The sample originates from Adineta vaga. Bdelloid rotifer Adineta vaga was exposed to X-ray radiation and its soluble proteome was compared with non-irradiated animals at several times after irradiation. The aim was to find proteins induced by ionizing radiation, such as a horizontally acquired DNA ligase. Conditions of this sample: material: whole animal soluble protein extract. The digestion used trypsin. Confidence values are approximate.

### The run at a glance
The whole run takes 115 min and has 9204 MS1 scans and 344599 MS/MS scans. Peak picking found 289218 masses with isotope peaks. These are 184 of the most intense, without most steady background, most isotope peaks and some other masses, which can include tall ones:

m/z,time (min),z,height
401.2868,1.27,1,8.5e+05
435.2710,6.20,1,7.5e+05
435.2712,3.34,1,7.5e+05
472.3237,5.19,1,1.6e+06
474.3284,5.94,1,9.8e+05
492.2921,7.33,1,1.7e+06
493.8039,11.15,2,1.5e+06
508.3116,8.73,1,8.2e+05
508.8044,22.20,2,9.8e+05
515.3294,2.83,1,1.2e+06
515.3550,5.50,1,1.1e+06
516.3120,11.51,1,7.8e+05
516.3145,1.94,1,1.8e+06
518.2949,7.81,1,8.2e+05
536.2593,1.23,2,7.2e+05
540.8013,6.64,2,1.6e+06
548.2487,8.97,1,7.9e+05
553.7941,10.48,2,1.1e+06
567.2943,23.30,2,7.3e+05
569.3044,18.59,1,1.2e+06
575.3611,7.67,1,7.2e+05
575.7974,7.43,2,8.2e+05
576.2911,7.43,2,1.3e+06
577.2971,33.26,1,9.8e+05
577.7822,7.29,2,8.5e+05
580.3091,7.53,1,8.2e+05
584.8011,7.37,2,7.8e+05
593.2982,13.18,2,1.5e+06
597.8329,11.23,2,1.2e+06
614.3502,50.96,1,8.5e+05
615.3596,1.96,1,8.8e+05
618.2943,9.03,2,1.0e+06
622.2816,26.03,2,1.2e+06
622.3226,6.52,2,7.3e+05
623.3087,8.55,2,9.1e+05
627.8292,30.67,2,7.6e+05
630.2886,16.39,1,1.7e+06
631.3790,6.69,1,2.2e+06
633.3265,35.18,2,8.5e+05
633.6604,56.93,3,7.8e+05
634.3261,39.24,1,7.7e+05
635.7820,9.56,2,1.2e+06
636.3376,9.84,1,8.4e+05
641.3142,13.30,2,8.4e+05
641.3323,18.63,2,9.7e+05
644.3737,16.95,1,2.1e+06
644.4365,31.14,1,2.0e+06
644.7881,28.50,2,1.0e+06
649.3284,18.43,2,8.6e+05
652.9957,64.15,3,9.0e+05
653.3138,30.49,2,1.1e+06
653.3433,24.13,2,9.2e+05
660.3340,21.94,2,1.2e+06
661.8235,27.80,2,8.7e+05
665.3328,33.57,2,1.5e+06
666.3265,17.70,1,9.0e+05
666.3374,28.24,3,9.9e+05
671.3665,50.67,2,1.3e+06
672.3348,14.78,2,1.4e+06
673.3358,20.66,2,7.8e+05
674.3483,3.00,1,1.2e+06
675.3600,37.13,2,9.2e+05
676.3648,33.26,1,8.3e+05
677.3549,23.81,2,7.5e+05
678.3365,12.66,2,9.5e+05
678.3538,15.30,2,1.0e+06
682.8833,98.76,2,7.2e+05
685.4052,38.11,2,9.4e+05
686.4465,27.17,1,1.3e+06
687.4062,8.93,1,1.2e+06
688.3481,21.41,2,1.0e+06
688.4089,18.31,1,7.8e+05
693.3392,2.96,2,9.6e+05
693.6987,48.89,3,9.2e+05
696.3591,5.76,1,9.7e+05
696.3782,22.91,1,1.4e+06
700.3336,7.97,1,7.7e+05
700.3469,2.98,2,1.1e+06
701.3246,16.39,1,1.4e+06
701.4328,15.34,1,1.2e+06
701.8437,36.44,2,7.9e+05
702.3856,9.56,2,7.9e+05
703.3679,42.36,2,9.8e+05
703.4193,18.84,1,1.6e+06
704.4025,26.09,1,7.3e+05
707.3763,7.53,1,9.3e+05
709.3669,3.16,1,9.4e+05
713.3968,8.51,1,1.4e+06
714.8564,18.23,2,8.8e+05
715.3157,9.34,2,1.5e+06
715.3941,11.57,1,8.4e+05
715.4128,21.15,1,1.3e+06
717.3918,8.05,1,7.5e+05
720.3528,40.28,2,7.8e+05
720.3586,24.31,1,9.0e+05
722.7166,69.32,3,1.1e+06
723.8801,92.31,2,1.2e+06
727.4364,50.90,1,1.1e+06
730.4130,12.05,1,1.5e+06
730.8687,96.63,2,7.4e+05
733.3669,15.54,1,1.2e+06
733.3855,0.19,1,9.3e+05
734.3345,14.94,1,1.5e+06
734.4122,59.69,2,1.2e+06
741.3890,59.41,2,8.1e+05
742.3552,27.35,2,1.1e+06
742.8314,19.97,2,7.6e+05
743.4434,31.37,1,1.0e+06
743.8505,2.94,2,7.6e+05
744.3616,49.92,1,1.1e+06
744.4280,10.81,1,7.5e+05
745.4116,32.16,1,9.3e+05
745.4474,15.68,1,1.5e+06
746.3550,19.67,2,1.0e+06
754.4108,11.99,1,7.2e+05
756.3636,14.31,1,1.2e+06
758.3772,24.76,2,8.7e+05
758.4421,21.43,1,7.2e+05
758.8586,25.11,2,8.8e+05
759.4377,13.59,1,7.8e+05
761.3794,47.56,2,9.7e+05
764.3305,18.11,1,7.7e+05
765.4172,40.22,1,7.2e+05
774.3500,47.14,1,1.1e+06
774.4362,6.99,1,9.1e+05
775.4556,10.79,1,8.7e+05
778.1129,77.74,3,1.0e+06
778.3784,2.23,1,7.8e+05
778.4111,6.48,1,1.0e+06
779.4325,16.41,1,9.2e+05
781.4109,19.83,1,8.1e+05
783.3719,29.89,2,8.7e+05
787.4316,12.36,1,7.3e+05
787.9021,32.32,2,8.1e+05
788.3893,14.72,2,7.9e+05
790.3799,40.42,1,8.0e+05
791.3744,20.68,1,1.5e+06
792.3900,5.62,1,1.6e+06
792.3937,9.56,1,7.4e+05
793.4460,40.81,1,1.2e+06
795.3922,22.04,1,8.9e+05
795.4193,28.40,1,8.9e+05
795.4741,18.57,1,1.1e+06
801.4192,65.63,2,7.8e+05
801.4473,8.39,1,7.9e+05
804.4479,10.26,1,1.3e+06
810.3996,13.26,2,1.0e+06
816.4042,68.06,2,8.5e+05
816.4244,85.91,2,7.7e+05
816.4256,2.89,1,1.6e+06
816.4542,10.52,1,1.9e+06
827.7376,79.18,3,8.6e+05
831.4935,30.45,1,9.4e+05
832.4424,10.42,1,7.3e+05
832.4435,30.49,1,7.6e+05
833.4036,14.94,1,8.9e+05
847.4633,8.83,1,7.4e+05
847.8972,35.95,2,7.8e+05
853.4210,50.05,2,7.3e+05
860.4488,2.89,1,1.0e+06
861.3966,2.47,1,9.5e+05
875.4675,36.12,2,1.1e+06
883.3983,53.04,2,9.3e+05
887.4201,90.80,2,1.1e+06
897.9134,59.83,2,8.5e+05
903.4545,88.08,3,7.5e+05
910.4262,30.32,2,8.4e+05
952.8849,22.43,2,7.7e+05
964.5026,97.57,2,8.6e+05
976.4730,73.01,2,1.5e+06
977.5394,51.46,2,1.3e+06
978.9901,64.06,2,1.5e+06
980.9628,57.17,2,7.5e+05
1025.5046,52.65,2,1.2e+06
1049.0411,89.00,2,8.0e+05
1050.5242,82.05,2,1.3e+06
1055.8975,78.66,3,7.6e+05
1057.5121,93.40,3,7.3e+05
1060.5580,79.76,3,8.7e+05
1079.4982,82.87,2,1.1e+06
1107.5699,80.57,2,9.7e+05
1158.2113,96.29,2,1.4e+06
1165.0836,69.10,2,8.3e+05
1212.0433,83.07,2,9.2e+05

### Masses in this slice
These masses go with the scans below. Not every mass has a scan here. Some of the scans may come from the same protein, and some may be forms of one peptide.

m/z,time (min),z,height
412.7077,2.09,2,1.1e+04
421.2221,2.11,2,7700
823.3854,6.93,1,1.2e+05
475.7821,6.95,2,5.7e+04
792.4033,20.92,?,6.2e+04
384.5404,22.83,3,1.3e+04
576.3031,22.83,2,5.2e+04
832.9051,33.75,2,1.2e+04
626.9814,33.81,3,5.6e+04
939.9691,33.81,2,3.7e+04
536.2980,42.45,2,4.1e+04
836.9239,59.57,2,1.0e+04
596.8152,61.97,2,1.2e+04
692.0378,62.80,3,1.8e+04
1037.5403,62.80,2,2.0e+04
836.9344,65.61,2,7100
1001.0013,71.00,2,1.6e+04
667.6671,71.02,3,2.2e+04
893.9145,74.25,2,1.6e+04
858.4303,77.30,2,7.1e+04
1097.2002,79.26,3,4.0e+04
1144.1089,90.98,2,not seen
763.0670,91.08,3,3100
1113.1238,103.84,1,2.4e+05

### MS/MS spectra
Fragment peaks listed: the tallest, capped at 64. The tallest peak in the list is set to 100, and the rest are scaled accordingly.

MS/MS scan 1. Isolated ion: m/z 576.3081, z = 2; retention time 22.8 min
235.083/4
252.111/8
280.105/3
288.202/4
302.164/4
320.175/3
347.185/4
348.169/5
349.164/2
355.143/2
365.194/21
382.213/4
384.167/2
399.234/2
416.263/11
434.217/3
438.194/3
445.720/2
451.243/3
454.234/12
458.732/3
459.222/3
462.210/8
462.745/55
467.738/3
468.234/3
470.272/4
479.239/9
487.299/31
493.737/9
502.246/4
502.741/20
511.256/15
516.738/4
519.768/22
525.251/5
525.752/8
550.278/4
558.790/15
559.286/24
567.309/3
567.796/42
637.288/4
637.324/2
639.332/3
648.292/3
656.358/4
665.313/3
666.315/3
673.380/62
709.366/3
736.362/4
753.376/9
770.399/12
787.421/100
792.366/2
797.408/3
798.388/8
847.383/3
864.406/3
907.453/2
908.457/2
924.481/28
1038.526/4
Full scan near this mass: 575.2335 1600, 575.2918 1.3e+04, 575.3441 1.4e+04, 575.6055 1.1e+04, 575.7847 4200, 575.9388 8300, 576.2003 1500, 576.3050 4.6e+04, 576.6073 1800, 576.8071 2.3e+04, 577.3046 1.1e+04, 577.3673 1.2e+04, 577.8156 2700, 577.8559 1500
Best candidate: LNHNWAQLR
Confidence in the match: high
Protein: Spectrin beta chain (EDS130_LOCUS23648, A0A814U5V8, Adineta ricciae)
Annotation: {"252.111": "int. NH", "288.202": "y2", "347.185": "b3-H2O", "348.169": "b3-NH3", "365.194": "b3", "399.234": "y3-NH3", "416.263": "y3", "451.243": "a4", "454.234": "y7-NH3²⁺", "462.210": "b4-NH3", "462.745": "y7²⁺", "470.272": "y4-NH3", "479.239": "b4", "487.299": "y4", "511.256": "y8-NH3²⁺", "519.768": "y8²⁺", "567.309": "prec-H2O²⁺", "567.796": "prec-NH3²⁺", "637.324": "a5", "648.292": "b5-NH3", "656.358": "y5-NH3", "665.313": "b5", "673.380": "y5", "736.362": "b6", "770.399": "y6-NH3", "787.421": "y6", "847.383": "b7-NH3", "864.406": "b7", "907.453": "y7-NH3", "908.457": "y7-NH3 iso1", "924.481": "y7", "1038.526": "y8"}

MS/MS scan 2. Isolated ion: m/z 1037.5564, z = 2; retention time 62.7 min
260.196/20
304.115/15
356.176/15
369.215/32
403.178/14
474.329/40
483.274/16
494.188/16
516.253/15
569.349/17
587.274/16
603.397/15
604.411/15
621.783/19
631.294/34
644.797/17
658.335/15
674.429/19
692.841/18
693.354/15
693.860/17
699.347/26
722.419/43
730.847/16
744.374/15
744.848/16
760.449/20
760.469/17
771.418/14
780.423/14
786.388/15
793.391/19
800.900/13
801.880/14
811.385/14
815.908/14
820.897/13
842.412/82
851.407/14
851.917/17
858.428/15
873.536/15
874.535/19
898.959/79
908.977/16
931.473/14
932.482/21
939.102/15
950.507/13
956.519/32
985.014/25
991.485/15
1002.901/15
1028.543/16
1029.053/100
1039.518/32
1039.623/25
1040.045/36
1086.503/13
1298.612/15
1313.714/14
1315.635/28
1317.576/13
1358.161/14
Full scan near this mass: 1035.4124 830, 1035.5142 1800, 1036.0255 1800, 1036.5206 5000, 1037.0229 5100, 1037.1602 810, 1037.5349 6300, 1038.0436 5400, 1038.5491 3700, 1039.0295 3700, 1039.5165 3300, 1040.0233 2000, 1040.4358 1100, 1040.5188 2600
Best candidate: LVSSEDIGRDELSAQTLLK
Confidence in the match: fairly high
Protein: Spectrin beta chain (EDS130_LOCUS23648, A0A814U5V8, Adineta ricciae)
Annotation: {"260.196": "y2", "304.115": "int. SSE", "369.215": "b4-H2O", "403.178": "int. VSSE", "474.329": "y4", "631.294": "b6", "692.841": "b13-NH3²⁺", "722.419": "y13²⁺", "744.374": "b7", "760.449": "y7", "771.418": "y14-NH3²⁺", "800.900": "b15²⁺", "842.412": "b16-H2O²⁺", "851.407": "b16²⁺", "851.917": "b16²⁺ iso1", "873.536": "y8", "898.959": "b17-H2O²⁺", "931.473": "y17²⁺", "1028.543": "prec-H2O²⁺", "1029.053": "prec-NH3²⁺", "1313.714": "y12-NH3"}

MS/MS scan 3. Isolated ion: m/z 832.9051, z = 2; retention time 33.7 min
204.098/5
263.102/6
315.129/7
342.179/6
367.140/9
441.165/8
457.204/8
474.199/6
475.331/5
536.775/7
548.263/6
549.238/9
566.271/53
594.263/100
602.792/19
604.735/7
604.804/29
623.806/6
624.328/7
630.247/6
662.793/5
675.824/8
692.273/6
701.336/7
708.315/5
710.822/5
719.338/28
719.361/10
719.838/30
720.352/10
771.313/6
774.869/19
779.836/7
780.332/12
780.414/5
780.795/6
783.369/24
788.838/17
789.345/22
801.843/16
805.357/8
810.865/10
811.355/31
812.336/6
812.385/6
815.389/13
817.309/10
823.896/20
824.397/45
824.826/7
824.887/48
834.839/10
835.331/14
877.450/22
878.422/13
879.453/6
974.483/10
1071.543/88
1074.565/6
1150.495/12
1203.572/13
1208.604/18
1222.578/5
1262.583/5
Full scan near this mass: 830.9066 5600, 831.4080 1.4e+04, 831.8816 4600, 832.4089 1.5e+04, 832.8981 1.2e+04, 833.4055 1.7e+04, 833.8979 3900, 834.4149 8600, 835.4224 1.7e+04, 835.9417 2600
Best candidate: VQNDHPNSQEILDR
Confidence in the match: high
Protein: Spectrin beta chain (EDS130_LOCUS23648, A0A814U5V8, Adineta ricciae)
Annotation: {"342.179": "b3", "457.204": "b4", "566.271": "a5", "594.263": "b5", "604.804": "y10²⁺", "710.822": "y12-NH3²⁺", "719.338": "y12²⁺", "719.838": "y12²⁺ iso1", "783.369": "y13²⁺", "805.357": "b7", "823.896": "prec-H2O²⁺", "824.397": "prec-NH3²⁺", "974.483": "y8", "1071.543": "y9", "1208.604": "y10", "1262.583": "b11"}

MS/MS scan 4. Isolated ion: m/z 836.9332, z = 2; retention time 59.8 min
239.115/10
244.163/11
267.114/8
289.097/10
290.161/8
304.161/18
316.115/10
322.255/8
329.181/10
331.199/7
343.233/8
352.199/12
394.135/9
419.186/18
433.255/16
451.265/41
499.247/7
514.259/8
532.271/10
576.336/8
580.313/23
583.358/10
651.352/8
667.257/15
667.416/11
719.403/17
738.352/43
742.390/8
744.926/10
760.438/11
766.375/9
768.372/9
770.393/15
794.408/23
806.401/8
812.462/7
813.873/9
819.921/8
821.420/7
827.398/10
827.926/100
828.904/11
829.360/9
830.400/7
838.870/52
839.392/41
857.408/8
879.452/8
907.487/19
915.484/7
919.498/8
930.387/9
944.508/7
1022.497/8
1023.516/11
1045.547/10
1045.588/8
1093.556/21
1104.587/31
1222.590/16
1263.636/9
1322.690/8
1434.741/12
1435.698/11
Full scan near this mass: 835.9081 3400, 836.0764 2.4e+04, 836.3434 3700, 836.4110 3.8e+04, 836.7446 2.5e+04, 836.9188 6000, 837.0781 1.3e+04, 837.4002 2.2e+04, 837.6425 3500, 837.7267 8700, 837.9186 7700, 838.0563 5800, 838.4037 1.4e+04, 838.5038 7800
Best candidate: HSLIEADIYVIDER
Confidence in the match: high
Protein: Spectrin beta chain (EDS130_LOCUS23648, A0A814U5V8, Adineta ricciae)
Annotation: {"304.161": "y2", "316.115": "int. EAD", "419.186": "y3", "433.255": "b4-H2O", "451.265": "b4", "514.259": "y4-H2O", "532.271": "y4", "580.313": "b5", "651.352": "b6", "766.375": "b7", "794.408": "y6", "827.926": "prec-H2O²⁺", "879.452": "b8", "907.487": "y7", "1022.497": "y8", "1093.556": "y9", "1222.590": "y10"}

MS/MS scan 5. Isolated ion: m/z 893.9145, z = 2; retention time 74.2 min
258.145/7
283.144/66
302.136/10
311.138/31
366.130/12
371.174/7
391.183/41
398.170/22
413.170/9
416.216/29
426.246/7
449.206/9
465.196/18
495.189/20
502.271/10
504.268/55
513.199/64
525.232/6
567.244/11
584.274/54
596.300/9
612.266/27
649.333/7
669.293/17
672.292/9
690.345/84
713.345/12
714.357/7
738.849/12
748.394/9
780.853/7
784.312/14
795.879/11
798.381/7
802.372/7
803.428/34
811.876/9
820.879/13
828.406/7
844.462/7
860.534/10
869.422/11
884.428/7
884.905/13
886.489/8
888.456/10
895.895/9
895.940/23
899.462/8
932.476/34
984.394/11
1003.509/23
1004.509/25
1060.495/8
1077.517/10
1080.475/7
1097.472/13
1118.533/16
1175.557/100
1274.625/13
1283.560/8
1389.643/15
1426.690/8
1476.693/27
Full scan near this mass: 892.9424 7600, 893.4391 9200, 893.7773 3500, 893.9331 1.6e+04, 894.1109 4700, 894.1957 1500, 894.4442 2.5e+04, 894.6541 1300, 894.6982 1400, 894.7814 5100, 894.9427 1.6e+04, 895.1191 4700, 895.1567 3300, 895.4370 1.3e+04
Best candidate: FYSDVGDAELWIDEK
Confidence in the match: high
Protein: Spectrin beta chain (EDS130_LOCUS23648, A0A814U5V8, Adineta ricciae)
Annotation: {"258.145": "y2-H2O", "283.144": "a2", "302.136": "int. SDV", "311.138": "b2", "366.130": "int. YSD", "391.183": "y3", "398.170": "b3", "465.196": "int. YSDV", "495.189": "b4-H2O", "504.268": "y4", "513.199": "b4", "584.274": "a5", "612.266": "b5", "669.293": "b6", "690.345": "y5", "738.849": "y13²⁺", "784.312": "b7", "803.428": "y6", "811.876": "y14-NH3²⁺", "884.905": "prec-H2O²⁺", "932.476": "y7", "984.394": "b9", "1003.509": "y8", "1004.509": "y8 iso1", "1097.472": "b10", "1118.533": "y9", "1175.557": "y10", "1274.625": "y11", "1283.560": "b11", "1389.643": "y12", "1476.693": "y13"}

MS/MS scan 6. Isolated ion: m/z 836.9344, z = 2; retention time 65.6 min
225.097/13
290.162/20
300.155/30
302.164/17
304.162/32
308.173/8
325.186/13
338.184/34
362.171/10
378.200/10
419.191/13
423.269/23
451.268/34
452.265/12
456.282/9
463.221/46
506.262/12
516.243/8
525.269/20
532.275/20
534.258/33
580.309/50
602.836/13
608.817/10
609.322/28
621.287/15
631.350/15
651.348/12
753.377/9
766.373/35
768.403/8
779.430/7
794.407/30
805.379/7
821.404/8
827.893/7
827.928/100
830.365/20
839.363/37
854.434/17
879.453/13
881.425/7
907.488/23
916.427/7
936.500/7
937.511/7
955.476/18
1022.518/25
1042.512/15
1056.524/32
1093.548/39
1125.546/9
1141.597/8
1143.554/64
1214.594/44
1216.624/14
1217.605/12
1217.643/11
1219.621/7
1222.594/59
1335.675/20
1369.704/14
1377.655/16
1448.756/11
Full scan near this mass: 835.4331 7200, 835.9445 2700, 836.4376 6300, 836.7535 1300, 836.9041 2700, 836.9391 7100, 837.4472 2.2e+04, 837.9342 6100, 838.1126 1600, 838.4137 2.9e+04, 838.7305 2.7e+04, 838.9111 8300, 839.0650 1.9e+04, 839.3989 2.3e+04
The same precursor as scan 4, but 6 min later. Recurring here: scan 4's y2, y3, y4, y6, y7, y8, y9 and y10.
Best candidate: HSLIEADIYVIDER
Confidence in the match: high
Protein: Spectrin beta chain (EDS130_LOCUS23648, A0A814U5V8, Adineta ricciae)
Annotation: {"225.097": "b2", "300.155": "int. ADI", "304.162": "y2", "338.184": "b3", "419.191": "y3", "423.269": "a4", "451.268": "b4", "463.221": "int. ADIY", "532.275": "y4", "580.309": "b5", "631.350": "y5", "651.348": "b6", "766.373": "b7", "768.403": "y13²⁺", "794.407": "y6", "827.928": "prec-H2O²⁺", "879.453": "b8", "907.488": "y7", "1022.518": "y8", "1042.512": "b9", "1093.548": "y9", "1141.597": "b10", "1222.594": "y10", "1335.675": "y11", "1369.704": "b12", "1448.756": "y12"}

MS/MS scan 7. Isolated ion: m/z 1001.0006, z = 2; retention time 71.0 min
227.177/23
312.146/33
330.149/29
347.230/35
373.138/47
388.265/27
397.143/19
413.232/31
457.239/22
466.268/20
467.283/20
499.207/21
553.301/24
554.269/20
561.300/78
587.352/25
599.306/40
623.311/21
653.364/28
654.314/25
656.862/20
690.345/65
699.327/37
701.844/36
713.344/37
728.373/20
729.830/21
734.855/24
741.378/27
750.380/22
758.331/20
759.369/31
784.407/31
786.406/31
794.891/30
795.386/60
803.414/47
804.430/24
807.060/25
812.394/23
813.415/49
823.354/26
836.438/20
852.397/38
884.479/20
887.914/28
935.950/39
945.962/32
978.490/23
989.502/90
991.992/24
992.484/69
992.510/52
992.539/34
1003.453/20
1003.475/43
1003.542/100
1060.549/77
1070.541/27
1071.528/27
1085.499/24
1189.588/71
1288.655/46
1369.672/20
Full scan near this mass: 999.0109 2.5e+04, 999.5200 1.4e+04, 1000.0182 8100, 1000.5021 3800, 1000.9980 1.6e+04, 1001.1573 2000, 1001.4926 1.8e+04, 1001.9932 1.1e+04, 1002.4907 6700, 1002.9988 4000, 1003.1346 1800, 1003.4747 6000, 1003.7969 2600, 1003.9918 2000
Best candidate: LLADADNVEAWIEEKER
Confidence in the match: high
Protein: Spectrin beta chain (EDS130_LOCUS23648, A0A814U5V8, Adineta ricciae)
Annotation: {"227.177": "b2", "373.138": "int. ADAD", "413.232": "b4", "466.268": "b5-H2O", "561.300": "y4", "599.306": "b6", "690.345": "y5", "701.844": "y11²⁺", "713.344": "b7", "759.369": "y12²⁺", "786.406": "y6-NH3", "794.891": "y13²⁺", "795.386": "b8-NH3", "803.414": "y6", "852.397": "y14²⁺", "887.914": "y15²⁺", "935.950": "y16-NH3²⁺", "989.502": "y7", "991.992": "prec-H2O²⁺", "992.484": "prec-NH3²⁺", "1060.549": "y8", "1189.588": "y9", "1288.655": "y10"}

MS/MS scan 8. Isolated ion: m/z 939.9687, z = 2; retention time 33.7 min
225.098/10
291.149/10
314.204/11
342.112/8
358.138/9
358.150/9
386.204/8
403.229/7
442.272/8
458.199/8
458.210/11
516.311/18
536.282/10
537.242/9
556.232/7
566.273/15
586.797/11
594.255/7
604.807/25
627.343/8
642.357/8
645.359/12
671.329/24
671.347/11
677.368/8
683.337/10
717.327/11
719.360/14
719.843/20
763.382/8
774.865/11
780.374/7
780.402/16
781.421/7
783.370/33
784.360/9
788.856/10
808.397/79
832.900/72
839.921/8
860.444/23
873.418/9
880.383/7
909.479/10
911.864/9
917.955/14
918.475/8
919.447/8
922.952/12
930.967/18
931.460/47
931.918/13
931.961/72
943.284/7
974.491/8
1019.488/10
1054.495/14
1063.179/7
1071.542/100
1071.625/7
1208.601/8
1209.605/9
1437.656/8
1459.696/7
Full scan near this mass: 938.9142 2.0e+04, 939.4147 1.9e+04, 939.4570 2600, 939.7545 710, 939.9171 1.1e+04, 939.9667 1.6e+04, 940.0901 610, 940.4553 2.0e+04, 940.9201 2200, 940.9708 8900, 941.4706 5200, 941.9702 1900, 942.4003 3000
Relative to scan 3, the neutral mass is about 214.13 Da heavier. Recurring here: scan 3's y8, y9, y10, y10²⁺ and y13²⁺. Shifted by that mass: scan 3's b4 to 671.329 (b6 here), b5 to 808.397 (b7 here), b7 to 1019.488 (b9 here).
Best candidate: TLVQNDHPNSQEILDR
Confidence in the match: high
Protein: Spectrin beta chain (EDS130_LOCUS23648, A0A814U5V8, Adineta ricciae)
Annotation: {"314.204": "b3", "358.138": "int. QND", "386.204": "y3-NH3", "403.229": "y3", "442.272": "b4", "516.311": "y4", "536.282": "y9²⁺", "556.232": "int. PNSQE", "604.807": "y10²⁺", "627.343": "y5-H2O", "645.359": "y5", "671.329": "b6", "774.865": "y13-NH3²⁺", "780.402": "a7", "783.370": "y13²⁺", "808.397": "b7", "832.900": "y14²⁺", "860.444": "y7", "930.967": "prec-H2O²⁺", "931.460": "prec-NH3²⁺", "931.961": "prec-NH3²⁺ iso1", "974.491": "y8", "1019.488": "b9", "1071.542": "y9", "1208.601": "y10", "1209.605": "y10 iso1", "1437.656": "y12", "1459.696": "b13-NH3"}

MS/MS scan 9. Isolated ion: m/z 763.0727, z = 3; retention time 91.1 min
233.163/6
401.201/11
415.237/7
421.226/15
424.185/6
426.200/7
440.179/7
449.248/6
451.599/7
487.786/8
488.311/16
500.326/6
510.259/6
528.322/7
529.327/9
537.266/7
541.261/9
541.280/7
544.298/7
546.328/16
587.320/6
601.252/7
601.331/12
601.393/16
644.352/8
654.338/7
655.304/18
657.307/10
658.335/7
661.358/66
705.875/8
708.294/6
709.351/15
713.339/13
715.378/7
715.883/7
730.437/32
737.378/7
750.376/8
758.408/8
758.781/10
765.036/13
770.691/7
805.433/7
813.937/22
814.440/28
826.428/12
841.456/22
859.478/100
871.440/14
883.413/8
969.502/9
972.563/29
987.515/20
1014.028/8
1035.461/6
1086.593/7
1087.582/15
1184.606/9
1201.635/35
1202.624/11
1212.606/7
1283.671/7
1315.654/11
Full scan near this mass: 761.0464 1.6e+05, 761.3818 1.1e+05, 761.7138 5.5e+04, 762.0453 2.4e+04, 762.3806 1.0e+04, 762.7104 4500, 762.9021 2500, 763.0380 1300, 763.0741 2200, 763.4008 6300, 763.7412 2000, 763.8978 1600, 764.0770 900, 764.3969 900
Best candidate: FLATLDPTQVNDIEELEVIK
Confidence in the match: high
Protein: Spectrin beta chain (EDS130_LOCUS23648, A0A814U5V8, Adineta ricciae)
Annotation: {"233.163": "a2", "401.201": "int. ATLD", "415.237": "b4-H2O", "488.311": "y4", "528.322": "b5-H2O", "544.298": "y9²⁺", "546.328": "b5", "601.393": "y5", "655.304": "int. PTQVND", "661.358": "b6", "705.875": "y12-H2O²⁺", "730.437": "y6", "758.408": "b7", "805.433": "y14-NH3²⁺", "813.937": "y14²⁺", "814.440": "y14²⁺ iso1", "841.456": "b8-H2O", "859.478": "y7", "871.440": "y15²⁺", "969.502": "b9-H2O", "972.563": "y8", "987.515": "b9", "1014.028": "y18²⁺", "1086.593": "b10", "1087.582": "y9", "1184.606": "y10-NH3", "1201.635": "y10", "1283.671": "y11-NH3", "1315.654": "b12"}

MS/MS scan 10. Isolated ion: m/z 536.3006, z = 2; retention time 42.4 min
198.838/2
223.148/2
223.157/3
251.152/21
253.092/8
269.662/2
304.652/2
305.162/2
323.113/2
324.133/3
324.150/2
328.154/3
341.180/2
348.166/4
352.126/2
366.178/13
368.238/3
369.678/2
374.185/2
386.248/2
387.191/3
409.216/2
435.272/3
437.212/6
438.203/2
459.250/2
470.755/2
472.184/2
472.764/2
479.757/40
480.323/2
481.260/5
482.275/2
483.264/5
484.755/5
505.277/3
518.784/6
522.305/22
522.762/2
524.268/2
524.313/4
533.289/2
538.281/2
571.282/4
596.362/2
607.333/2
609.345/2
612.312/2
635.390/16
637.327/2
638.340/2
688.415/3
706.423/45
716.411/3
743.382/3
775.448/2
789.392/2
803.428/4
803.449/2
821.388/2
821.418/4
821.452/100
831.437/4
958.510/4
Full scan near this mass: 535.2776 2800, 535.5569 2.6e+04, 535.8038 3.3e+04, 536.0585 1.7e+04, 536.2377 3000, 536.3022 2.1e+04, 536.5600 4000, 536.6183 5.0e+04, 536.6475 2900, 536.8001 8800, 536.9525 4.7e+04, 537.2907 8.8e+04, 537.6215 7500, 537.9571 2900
Best candidate: LHDAISLFR
Confidence in the match: high
Protein: Spectrin beta chain (EDS130_LOCUS23648, A0A814U5V8, Adineta ricciae)
Annotation: {"223.157": "a2", "251.152": "b2", "253.092": "int. HD", "305.162": "y2-NH3", "324.133": "int. HDA", "348.166": "b3-H2O", "366.178": "b3", "435.272": "y3", "437.212": "b4", "470.755": "y8-H2O²⁺", "479.757": "y8²⁺", "505.277": "y4-NH3", "522.305": "y4", "635.390": "y5", "637.327": "b6", "688.415": "y6-H2O", "706.423": "y6", "803.449": "y7-H2O", "821.452": "y7", "958.510": "y8"}

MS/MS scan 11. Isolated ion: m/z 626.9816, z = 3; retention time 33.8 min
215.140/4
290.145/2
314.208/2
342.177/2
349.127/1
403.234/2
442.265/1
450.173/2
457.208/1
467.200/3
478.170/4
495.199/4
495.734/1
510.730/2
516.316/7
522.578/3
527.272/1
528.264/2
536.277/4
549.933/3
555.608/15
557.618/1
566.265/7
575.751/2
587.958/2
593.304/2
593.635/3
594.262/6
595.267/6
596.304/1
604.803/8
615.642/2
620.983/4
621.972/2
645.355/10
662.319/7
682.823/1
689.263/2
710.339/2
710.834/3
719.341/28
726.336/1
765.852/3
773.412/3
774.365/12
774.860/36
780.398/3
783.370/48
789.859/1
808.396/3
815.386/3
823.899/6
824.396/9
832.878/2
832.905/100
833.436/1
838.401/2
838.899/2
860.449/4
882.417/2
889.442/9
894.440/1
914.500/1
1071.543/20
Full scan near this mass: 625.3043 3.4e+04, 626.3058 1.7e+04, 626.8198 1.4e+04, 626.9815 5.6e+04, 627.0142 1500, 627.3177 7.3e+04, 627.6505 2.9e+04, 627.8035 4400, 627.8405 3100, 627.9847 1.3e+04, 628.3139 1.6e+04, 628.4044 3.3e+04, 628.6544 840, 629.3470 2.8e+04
Same neutral mass as scan 8, at another charge and at about the same time. The peaks in common include that scan's y4, y5, y7, y9, y9²⁺, y10²⁺, y13²⁺ and y14²⁺.
Best candidate: TLVQNDHPNSQEILDR
Confidence in the match: high
Protein: Spectrin beta chain (EDS130_LOCUS23648, A0A814U5V8, Adineta ricciae)
Annotation: {"215.140": "b2", "290.145": "y2", "314.208": "b3", "342.177": "int. VQN", "403.234": "y3", "442.265": "b4", "457.208": "int. VQND", "495.199": "int. QNDH", "516.316": "y4", "527.272": "y9-H2O²⁺", "536.277": "y9²⁺", "555.608": "y14³⁺", "593.304": "y15³⁺", "593.635": "y15³⁺ iso1", "604.803": "y10²⁺", "620.983": "prec-H2O³⁺", "645.355": "y5", "662.319": "y11²⁺", "710.339": "y12-H2O²⁺", "710.834": "y12-NH3²⁺", "719.341": "y12²⁺", "773.412": "y6", "774.365": "y13-H2O²⁺", "774.860": "y13-NH3²⁺", "780.398": "a7", "783.370": "y13²⁺", "808.396": "b7", "823.899": "y14-H2O²⁺", "824.396": "y14-NH3²⁺", "832.905": "y14²⁺", "860.449": "y7", "889.442": "y15²⁺", "1071.543": "y9"}

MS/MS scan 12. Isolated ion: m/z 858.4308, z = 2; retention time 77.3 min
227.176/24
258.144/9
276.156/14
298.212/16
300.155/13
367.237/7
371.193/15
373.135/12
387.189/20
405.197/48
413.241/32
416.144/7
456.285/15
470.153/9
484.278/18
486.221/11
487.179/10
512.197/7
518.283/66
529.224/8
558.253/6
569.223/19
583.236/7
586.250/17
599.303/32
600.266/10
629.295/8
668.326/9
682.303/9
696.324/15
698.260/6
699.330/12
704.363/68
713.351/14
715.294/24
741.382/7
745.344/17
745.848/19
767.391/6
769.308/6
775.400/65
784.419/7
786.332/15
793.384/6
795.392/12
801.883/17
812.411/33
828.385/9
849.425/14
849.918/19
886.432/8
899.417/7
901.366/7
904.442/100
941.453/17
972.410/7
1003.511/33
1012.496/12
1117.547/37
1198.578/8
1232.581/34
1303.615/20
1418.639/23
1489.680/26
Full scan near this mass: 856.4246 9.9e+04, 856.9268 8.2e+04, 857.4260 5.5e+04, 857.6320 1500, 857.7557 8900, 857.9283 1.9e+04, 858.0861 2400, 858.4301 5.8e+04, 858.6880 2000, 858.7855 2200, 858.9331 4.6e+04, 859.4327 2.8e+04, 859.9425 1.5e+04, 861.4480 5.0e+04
Relative to scan 7, this peptide measures about 285.14 Da lighter. Shared peaks include scan 7's b2, b4, b6 and b7. Moved by the same mass: scan 7's y4 to 276.156 (y2 here), y5 to 405.197 (y3 here), y6 to 518.283 (y4 here), y7 to 704.363 (y5 here), y8 to 775.400 (y6 here).
Best candidate: LLADADNVEAWIEEK
Confidence in the match: high
Protein: Spectrin beta chain (EDS130_LOCUS23648, A0A814U5V8, Adineta ricciae)
Annotation: {"227.176": "b2", "258.144": "y2-H2O", "276.156": "y2", "298.212": "b3", "300.155": "int. LAD", "371.193": "int. LADA", "373.135": "int. ADAD", "387.189": "y3-H2O", "405.197": "y3", "413.241": "b4", "416.144": "int. DADN", "456.285": "a5", "484.278": "b5", "518.283": "y4", "558.253": "int. WIEE", "599.303": "b6", "696.324": "b7-NH3", "704.363": "y5", "713.351": "b7", "745.344": "y13²⁺", "745.848": "y13²⁺ iso1", "775.400": "y6", "784.419": "a8", "795.392": "b8-NH3", "801.883": "y14²⁺", "812.411": "b8", "849.425": "prec-H2O²⁺", "849.918": "prec-NH3²⁺", "886.432": "y7-H2O", "904.442": "y7", "941.453": "b9", "1003.511": "y8", "1012.496": "b10", "1117.547": "y9", "1198.578": "b11", "1232.581": "y10", "1303.615": "y11", "1418.639": "y12", "1489.680": "y13"}

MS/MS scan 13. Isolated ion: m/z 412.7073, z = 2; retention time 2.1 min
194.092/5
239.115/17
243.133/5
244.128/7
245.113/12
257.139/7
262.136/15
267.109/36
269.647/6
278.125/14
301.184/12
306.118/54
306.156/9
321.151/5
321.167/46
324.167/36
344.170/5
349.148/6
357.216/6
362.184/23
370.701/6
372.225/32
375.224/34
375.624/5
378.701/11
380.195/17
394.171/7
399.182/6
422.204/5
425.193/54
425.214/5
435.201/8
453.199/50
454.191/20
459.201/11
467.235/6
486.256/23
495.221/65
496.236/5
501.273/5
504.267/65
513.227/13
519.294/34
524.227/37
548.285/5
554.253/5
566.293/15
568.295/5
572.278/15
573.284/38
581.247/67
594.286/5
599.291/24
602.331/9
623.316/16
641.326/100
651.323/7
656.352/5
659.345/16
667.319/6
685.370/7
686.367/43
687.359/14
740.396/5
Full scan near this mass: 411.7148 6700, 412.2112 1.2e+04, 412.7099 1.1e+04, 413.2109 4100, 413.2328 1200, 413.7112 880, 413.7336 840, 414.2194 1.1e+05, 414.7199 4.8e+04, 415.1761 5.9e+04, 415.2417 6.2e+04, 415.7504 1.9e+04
Best candidate: [Gln->pyro-Glu]-QGHFAGPK
Confidence in the match: fairly high
Protein: Spectrin beta chain (EDS130_LOCUS23648, A0A814U5V8, Adineta ricciae)
Annotation: {"278.125": "a3", "301.184": "y3", "306.118": "b3", "372.225": "y4", "519.294": "y5", "524.227": "b5", "581.247": "b6", "656.352": "y6"}

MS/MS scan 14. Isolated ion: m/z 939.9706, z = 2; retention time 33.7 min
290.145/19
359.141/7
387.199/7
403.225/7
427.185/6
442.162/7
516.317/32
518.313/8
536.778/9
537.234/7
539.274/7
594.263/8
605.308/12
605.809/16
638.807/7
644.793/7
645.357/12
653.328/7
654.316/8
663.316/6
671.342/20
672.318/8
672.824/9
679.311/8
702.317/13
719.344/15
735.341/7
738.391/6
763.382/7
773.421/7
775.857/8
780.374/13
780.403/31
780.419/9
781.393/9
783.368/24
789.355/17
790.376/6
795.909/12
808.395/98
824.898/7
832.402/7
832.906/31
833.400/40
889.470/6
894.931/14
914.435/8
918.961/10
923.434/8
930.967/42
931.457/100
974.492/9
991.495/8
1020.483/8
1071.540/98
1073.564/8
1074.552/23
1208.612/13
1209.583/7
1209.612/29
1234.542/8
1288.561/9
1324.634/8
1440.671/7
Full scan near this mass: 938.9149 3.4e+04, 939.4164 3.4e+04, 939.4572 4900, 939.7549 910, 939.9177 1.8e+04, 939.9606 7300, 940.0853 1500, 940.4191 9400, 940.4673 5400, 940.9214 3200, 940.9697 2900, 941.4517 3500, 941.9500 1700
The same neutral mass as scan 11, in a different charge state and at about the same time. Recurring here: scan 11's y3, y4, y5, y6, y9, y12²⁺, y13²⁺ and y14²⁺.
Best candidate: TLVQNDHPNSQEILDR
Confidence in the match: high
Protein: Spectrin beta chain (EDS130_LOCUS23648, A0A814U5V8, Adineta ricciae)
Annotation: {"290.145": "y2", "403.225": "y3", "516.317": "y4", "539.274": "b5-NH3", "645.357": "y5", "653.328": "b6-H2O", "654.316": "b6-NH3", "671.342": "b6", "719.344": "y12²⁺", "773.421": "y6", "780.403": "a7", "783.368": "y13²⁺", "790.376": "b7-H2O", "808.395": "b7", "832.906": "y14²⁺", "833.400": "y14²⁺ iso1", "930.967": "prec-H2O²⁺", "931.457": "prec-NH3²⁺", "974.492": "y8", "1071.540": "y9", "1208.612": "y10"}

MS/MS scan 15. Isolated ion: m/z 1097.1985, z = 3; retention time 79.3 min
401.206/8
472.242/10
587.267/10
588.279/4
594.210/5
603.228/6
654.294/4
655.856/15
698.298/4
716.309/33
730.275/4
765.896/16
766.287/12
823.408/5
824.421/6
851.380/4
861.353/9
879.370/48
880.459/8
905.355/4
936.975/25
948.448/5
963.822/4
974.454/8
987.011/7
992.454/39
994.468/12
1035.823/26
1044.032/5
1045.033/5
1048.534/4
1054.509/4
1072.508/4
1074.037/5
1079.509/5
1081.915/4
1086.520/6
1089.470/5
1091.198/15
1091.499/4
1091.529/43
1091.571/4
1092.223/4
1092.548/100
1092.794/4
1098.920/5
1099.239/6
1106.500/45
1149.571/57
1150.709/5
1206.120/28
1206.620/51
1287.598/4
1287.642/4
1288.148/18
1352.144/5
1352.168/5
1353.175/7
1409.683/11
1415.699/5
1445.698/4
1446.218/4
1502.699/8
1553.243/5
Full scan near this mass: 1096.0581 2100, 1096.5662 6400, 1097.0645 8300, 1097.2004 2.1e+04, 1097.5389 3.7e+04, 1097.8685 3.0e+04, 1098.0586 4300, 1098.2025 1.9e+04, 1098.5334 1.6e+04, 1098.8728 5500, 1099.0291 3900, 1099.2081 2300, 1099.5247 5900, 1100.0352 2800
Best candidate: AITDADEYLNPDVNIDGYRPATPEEIEIR
Confidence in the match: high
Protein: Spectrin beta chain (EDS130_LOCUS23648, A0A814U5V8, Adineta ricciae)
Annotation: {"401.206": "b4", "472.242": "b5", "587.267": "b6", "655.856": "y11²⁺", "698.298": "b7-H2O", "716.309": "b7", "765.896": "y13²⁺", "823.408": "y14²⁺", "851.380": "a8", "861.353": "b8-H2O", "879.370": "b8", "936.975": "y16²⁺", "974.454": "b9-H2O", "992.454": "b9", "1035.823": "y27³⁺", "1044.032": "y18²⁺", "1089.470": "b10-NH3", "1091.198": "prec-H2O³⁺", "1091.529": "prec-NH3³⁺", "1092.548": "y19²⁺", "1106.500": "b10", "1149.571": "y20²⁺", "1206.120": "y21²⁺", "1206.620": "y21²⁺ iso1", "1287.642": "y22²⁺", "1352.168": "y23²⁺", "1409.683": "y24²⁺", "1502.699": "y26²⁺", "1553.243": "y27²⁺"}

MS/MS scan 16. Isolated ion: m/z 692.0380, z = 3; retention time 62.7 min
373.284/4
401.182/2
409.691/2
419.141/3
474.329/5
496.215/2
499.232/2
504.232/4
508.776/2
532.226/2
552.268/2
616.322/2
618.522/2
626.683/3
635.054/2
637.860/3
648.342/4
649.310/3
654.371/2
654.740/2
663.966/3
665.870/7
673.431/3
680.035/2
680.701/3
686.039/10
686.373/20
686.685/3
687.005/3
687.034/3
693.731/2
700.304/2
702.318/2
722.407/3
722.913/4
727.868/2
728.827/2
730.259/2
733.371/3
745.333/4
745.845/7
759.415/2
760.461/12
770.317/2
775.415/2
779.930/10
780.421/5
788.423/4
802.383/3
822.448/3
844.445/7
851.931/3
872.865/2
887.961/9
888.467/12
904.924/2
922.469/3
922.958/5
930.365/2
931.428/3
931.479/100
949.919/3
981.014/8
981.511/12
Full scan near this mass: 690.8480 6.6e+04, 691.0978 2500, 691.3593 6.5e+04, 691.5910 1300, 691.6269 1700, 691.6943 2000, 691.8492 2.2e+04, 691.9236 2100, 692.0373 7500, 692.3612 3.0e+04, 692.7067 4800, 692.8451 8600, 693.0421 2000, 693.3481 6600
Same neutral mass as scan 2, in a different charge state and at about the same time. Shared peaks include scan 2's y4, y7, y13²⁺ and y17²⁺.
Best candidate: LVSSEDIGRDELSAQTLLK
Confidence in the match: high
Protein: Spectrin beta chain (EDS130_LOCUS23648, A0A814U5V8, Adineta ricciae)
Annotation: {"373.284": "y3", "419.141": "int. SSED", "474.329": "y4", "649.310": "b12-NH3²⁺", "665.870": "y12²⁺", "673.431": "y6", "686.039": "prec-H2O³⁺", "686.373": "prec-NH3³⁺", "722.407": "y13²⁺", "722.913": "y13²⁺ iso1", "727.868": "b14-H2O²⁺", "760.461": "y7", "779.930": "y14²⁺", "844.445": "y15²⁺", "887.961": "y16²⁺", "888.467": "y16²⁺ iso1", "922.469": "y17-H2O²⁺", "922.958": "y17-NH3²⁺", "931.479": "y17²⁺", "981.014": "y18²⁺", "981.511": "y18²⁺ iso1"}

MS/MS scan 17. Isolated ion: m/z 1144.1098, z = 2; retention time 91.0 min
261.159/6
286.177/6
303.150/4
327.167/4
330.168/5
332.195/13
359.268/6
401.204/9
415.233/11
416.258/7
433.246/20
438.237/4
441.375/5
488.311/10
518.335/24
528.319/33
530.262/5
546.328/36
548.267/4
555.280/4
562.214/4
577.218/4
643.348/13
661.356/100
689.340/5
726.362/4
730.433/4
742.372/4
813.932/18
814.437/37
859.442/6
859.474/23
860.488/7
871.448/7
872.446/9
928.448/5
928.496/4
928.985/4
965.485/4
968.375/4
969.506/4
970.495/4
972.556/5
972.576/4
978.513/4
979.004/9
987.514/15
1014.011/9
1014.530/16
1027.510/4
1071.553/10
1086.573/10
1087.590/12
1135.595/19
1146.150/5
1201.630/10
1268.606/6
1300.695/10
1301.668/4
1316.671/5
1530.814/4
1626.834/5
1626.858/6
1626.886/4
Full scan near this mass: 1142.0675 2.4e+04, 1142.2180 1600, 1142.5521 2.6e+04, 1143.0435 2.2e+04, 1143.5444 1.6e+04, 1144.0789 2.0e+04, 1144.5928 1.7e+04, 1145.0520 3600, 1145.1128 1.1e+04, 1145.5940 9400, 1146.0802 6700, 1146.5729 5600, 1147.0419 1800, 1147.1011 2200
The same neutral mass as scan 9, in a different charge state and at about the same time. The peaks in common include scan 9's y4, y6, y7, y8, y9, y10, y14²⁺ and y15²⁺.
Best candidate: FLATLDPTQVNDIEELEVIK
Confidence in the match: high
Protein: Spectrin beta chain (EDS130_LOCUS23648, A0A814U5V8, Adineta ricciae)
Annotation: {"261.159": "b2", "286.177": "int. LAT", "327.167": "int. PTQ", "330.168": "int. TLD", "332.195": "b3", "359.268": "y3", "401.204": "int. ATLD", "415.233": "b4-H2O", "433.246": "b4", "488.311": "y4", "518.335": "a5", "528.319": "b5-H2O", "546.328": "b5", "643.348": "b6-H2O", "661.356": "b6", "730.433": "y6", "813.932": "y14²⁺", "859.442": "b8", "859.474": "y7", "871.448": "y15²⁺", "969.506": "b9-H2O", "970.495": "b9-NH3", "972.556": "y8", "978.513": "y17²⁺", "987.514": "b9", "1086.573": "b10", "1087.590": "y9", "1135.595": "prec-NH3²⁺", "1201.630": "y10", "1300.695": "y11", "1626.858": "y14"}

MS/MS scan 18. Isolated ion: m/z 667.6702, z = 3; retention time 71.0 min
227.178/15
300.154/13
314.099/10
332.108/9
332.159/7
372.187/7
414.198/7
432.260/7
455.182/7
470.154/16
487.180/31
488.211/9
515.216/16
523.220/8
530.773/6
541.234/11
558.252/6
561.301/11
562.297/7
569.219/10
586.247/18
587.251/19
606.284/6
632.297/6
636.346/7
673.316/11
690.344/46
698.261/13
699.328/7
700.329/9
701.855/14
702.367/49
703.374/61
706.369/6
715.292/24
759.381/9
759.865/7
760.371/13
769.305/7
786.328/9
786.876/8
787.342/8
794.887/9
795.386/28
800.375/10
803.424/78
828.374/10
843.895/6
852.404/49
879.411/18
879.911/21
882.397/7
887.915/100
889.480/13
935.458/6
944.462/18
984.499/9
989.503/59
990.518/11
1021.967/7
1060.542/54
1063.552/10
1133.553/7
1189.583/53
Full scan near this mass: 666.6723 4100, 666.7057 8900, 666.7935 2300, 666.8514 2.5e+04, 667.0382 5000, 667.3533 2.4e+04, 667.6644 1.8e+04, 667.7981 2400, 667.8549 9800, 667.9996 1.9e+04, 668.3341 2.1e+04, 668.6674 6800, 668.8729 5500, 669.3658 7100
Same neutral mass as scan 7, in a different charge state and at about the same time. Recurring here: that scan's y6, y7, y8, y9, y11²⁺, y13²⁺, y14²⁺ and y15²⁺.
Best candidate: LLADADNVEAWIEEKER
Confidence in the match: high
Protein: Spectrin beta chain (EDS130_LOCUS23648, A0A814U5V8, Adineta ricciae)
Annotation: {"227.178": "b2", "300.154": "int. LAD", "414.198": "int. NVEA", "432.260": "y3", "530.773": "y8²⁺", "561.301": "y4", "673.316": "y5-NH3", "690.344": "y5", "701.855": "y11²⁺", "794.887": "y13²⁺", "795.386": "b8-NH3", "803.424": "y6", "843.895": "y14-NH3²⁺", "852.404": "y14²⁺", "879.411": "y15-NH3²⁺", "879.911": "y15-NH3²⁺ iso1", "887.915": "y15²⁺", "935.458": "y16-H2O²⁺", "944.462": "y16²⁺", "989.503": "y7", "1060.542": "y8", "1189.583": "y9"}

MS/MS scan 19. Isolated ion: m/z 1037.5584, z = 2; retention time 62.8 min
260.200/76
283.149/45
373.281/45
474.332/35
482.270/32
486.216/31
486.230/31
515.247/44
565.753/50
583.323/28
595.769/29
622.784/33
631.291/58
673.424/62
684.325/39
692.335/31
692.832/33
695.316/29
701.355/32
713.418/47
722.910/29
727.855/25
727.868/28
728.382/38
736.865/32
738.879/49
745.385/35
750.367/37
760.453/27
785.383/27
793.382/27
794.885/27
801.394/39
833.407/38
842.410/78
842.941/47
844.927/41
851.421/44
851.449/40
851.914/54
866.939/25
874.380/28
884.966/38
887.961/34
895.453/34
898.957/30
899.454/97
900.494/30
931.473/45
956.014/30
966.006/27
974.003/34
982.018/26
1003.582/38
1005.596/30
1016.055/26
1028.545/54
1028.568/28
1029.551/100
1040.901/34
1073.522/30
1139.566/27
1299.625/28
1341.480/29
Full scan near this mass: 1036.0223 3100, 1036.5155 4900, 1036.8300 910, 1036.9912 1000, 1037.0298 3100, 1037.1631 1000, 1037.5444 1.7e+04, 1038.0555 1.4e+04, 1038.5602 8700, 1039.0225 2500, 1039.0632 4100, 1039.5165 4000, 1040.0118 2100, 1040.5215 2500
The same precursor as scan 2 and at about the same time. Shared peaks include scan 2's b6, b16²⁺, y2, y4, y7 and y17²⁺.
Best candidate: LVSSEDIGRDELSAQTLLK
Confidence in the match: high
Protein: Spectrin beta chain (EDS130_LOCUS23648, A0A814U5V8, Adineta ricciae)
Annotation: {"260.200": "y2", "373.281": "y3", "474.332": "y4", "631.291": "b6", "673.424": "y6", "692.335": "b13-H2O²⁺", "692.832": "b13-NH3²⁺", "701.355": "b13²⁺", "713.418": "y13-H2O²⁺", "727.855": "b14-H2O²⁺", "736.865": "b14²⁺", "760.453": "y7", "801.394": "b8", "842.410": "b16-H2O²⁺", "851.421": "b16²⁺", "887.961": "y16²⁺", "898.957": "b17-H2O²⁺", "899.454": "b17-NH3²⁺", "931.473": "y17²⁺", "1028.545": "prec-H2O²⁺"}

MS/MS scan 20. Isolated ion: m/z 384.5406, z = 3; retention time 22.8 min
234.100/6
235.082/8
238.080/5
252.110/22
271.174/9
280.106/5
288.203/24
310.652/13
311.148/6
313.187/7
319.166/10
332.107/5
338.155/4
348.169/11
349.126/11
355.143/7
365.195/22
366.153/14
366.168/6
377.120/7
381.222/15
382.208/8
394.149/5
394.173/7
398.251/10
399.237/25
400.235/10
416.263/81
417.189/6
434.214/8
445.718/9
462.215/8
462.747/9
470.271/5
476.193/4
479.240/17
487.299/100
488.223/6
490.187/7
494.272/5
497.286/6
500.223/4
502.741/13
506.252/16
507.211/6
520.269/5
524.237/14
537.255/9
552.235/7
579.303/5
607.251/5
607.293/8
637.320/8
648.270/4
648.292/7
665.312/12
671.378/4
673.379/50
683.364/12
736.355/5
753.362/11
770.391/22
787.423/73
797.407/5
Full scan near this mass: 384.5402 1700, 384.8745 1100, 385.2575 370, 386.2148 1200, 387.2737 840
The same neutral mass as scan 1, in a different charge state and at about the same time. Shared peaks include scan 1's b5, b6, y2, y3, y4, y5, y6 and y7²⁺.
Best candidate: LNHNWAQLR
Confidence in the match: high
Protein: Spectrin beta chain (EDS130_LOCUS23648, A0A814U5V8, Adineta ricciae)
Annotation: {"252.110": "int. NH", "271.174": "y2-NH3", "288.203": "y2", "313.187": "int. AQL", "348.169": "b3-NH3", "365.195": "b3", "366.153": "int. NHN", "398.251": "y3-H2O", "399.237": "y3-NH3", "416.263": "y3", "462.215": "b4-NH3", "462.747": "y7²⁺", "470.271": "y4-NH3", "479.240": "b4", "487.299": "y4", "500.223": "int. NWAQ", "552.235": "int. NHNW", "637.320": "a5", "648.292": "b5-NH3", "665.312": "b5", "673.379": "y5", "736.355": "b6", "770.391": "y6-NH3", "787.423": "y6"}

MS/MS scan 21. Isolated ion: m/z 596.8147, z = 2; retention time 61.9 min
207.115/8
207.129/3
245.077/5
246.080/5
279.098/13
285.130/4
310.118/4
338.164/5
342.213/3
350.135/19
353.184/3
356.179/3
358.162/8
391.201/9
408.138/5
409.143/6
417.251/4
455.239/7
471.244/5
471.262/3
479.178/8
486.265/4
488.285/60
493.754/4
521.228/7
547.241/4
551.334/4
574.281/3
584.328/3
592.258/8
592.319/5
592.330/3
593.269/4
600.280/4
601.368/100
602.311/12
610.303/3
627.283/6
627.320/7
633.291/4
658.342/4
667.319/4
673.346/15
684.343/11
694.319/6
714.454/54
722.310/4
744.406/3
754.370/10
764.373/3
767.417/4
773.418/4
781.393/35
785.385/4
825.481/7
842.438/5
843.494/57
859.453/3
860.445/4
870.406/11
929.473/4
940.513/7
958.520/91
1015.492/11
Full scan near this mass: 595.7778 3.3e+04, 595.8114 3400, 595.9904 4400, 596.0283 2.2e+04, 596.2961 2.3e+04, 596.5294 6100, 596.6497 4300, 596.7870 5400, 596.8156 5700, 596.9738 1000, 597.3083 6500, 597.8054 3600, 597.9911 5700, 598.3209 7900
Best candidate: AYDELIELAR
Confidence in the match: fairly high
Protein: Spectrin beta chain (EDS130_LOCUS23648, A0A814U5V8, Adineta ricciae)
Annotation: {"207.115": "a2", "245.077": "int. DE", "279.098": "int. YD", "342.213": "y3-NH3", "350.135": "b3", "358.162": "int. DEL", "408.138": "int. YDE", "471.244": "int. DELI", "471.262": "y4-NH3", "479.178": "b4", "488.285": "y4", "521.228": "int. YDEL", "592.258": "b5", "601.368": "y5", "714.454": "y6", "825.481": "y7-H2O", "843.494": "y7", "940.513": "y8-H2O", "958.520": "y8"}
Likely interfering peptide: HFAVFAVSFPGHDSLR/3 at m/z 596.31, with b4 455.239, b5 602.311, y5 627.320, b6 673.346, y6 684.343, y7 781.393, y9 1015.492

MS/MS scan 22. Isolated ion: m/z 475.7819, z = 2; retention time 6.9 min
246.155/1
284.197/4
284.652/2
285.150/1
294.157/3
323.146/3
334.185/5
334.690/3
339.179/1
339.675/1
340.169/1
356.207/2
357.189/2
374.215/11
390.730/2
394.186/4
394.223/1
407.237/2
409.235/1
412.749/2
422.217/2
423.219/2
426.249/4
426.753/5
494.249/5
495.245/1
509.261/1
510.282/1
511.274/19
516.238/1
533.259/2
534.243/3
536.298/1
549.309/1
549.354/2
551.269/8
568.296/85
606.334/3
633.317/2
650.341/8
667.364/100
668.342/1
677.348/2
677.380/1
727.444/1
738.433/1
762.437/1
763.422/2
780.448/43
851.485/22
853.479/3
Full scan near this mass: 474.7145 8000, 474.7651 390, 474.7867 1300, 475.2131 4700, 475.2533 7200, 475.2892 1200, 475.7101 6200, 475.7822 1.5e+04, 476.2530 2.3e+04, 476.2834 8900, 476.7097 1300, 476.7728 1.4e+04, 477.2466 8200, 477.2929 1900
Best candidate: VAIVGHQAR
Confidence in the match: high
Protein: Spectrin beta chain (EDS130_LOCUS23648, A0A814U5V8, Adineta ricciae)
Annotation: {"246.155": "y2", "284.197": "b3", "284.652": "y5²⁺", "294.157": "int. VGH", "323.146": "int. GHQ", "334.185": "y6²⁺", "356.207": "y3-H2O", "357.189": "y3-NH3", "374.215": "y3", "390.730": "y7²⁺", "394.186": "int. GHQA", "422.217": "int. VGHQ", "426.249": "y8²⁺", "494.249": "y4-NH3", "511.274": "y4", "551.269": "y5-NH3", "568.296": "y5", "650.341": "y6-NH3", "667.364": "y6", "763.422": "y7-NH3", "780.448": "y7", "851.485": "y8"}

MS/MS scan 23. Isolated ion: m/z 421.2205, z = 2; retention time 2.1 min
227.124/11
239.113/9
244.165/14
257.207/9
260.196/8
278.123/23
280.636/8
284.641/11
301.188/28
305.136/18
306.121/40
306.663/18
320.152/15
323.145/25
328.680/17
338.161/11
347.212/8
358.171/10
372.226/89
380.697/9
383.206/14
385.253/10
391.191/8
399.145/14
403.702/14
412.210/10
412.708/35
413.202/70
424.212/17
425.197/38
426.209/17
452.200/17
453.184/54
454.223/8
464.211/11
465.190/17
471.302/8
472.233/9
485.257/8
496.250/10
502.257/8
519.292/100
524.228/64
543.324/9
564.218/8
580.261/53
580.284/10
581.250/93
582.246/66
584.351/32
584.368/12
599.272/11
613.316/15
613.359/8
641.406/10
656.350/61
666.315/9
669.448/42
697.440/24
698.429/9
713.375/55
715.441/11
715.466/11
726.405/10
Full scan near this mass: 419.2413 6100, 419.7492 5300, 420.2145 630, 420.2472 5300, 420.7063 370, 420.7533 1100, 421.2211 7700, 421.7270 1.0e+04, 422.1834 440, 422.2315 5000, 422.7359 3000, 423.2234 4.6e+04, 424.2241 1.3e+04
Against scan 13, this peptide measures about 17.03 Da heavier. Shared peaks include scan 13's y3, y4, y5 and y6. Shifted by that mass: scan 13's b3 to 323.145.
Best candidate: QGHFAGPK
Confidence in the match: high
Protein: Spectrin beta chain (EDS130_LOCUS23648, A0A814U5V8, Adineta ricciae)
Annotation: {"244.165": "y2", "301.188": "y3", "305.136": "b3-H2O", "306.121": "b3-NH3", "323.145": "b3", "328.680": "y6²⁺", "372.226": "y4", "412.210": "prec-H2O²⁺", "412.708": "prec-NH3²⁺", "452.200": "b4-H2O", "453.184": "b4-NH3", "519.292": "y5", "524.228": "b5-NH3", "580.261": "b6-H2O", "581.250": "b6-NH3", "656.350": "y6", "713.375": "y7"}

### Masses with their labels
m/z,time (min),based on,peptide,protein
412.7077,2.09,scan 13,[Gln->pyro-Glu]-QGHFAGPK,Spectrin beta chain (A0A814U5V8)
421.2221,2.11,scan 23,QGHFAGPK,Spectrin beta chain (A0A814U5V8)
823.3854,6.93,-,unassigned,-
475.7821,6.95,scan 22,VAIVGHQAR,Spectrin beta chain (A0A814U5V8)
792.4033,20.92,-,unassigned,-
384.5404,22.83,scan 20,LNHNWAQLR,Spectrin beta chain (A0A814U5V8)
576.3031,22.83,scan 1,LNHNWAQLR,Spectrin beta chain (A0A814U5V8)
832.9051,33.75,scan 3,VQNDHPNSQEILDR,Spectrin beta chain (A0A814U5V8)
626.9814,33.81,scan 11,TLVQNDHPNSQEILDR,Spectrin beta chain (A0A814U5V8)
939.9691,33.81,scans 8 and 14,TLVQNDHPNSQEILDR,Spectrin beta chain (A0A814U5V8)
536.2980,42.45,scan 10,LHDAISLFR,Spectrin beta chain (A0A814U5V8)
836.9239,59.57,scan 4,HSLIEADIYVIDER,Spectrin beta chain (A0A814U5V8)
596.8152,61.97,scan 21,AYDELIELAR,Spectrin beta chain (A0A814U5V8)
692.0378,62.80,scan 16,LVSSEDIGRDELSAQTLLK,Spectrin beta chain (A0A814U5V8)
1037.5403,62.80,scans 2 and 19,LVSSEDIGRDELSAQTLLK,Spectrin beta chain (A0A814U5V8)
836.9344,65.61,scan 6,HSLIEADIYVIDER,Spectrin beta chain (A0A814U5V8)
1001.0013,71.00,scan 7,LLADADNVEAWIEEKER,Spectrin beta chain (A0A814U5V8)
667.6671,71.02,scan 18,LLADADNVEAWIEEKER,Spectrin beta chain (A0A814U5V8)
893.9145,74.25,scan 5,FYSDVGDAELWIDEK,Spectrin beta chain (A0A814U5V8)
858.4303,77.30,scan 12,LLADADNVEAWIEEK,Spectrin beta chain (A0A814U5V8)
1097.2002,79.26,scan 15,AITDADEYLNPDVNIDGYRPATPEEIEIR,Spectrin beta chain (A0A814U5V8)
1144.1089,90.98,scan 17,FLATLDPTQVNDIEELEVIK,Spectrin beta chain (A0A814U5V8)
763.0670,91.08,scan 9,FLATLDPTQVNDIEELEVIK,Spectrin beta chain (A0A814U5V8)
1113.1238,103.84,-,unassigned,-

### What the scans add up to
- Scans 1, 2, 3, 4, 5, 6, 7, 8, 9, 10, 11, 12, 13, 14, 15, 16, 17, 18, 19, 20, 21, 22 and 23: 14 peptides of Spectrin beta chain (EDS130_LOCUS23648, A0A814U5V8, Adineta ricciae). These scans cover residues 596-609, 613-641, 648-657, 672-686, 736-743, 795-813, 875-920, 937-961 and 965-973 of its 2428 residues.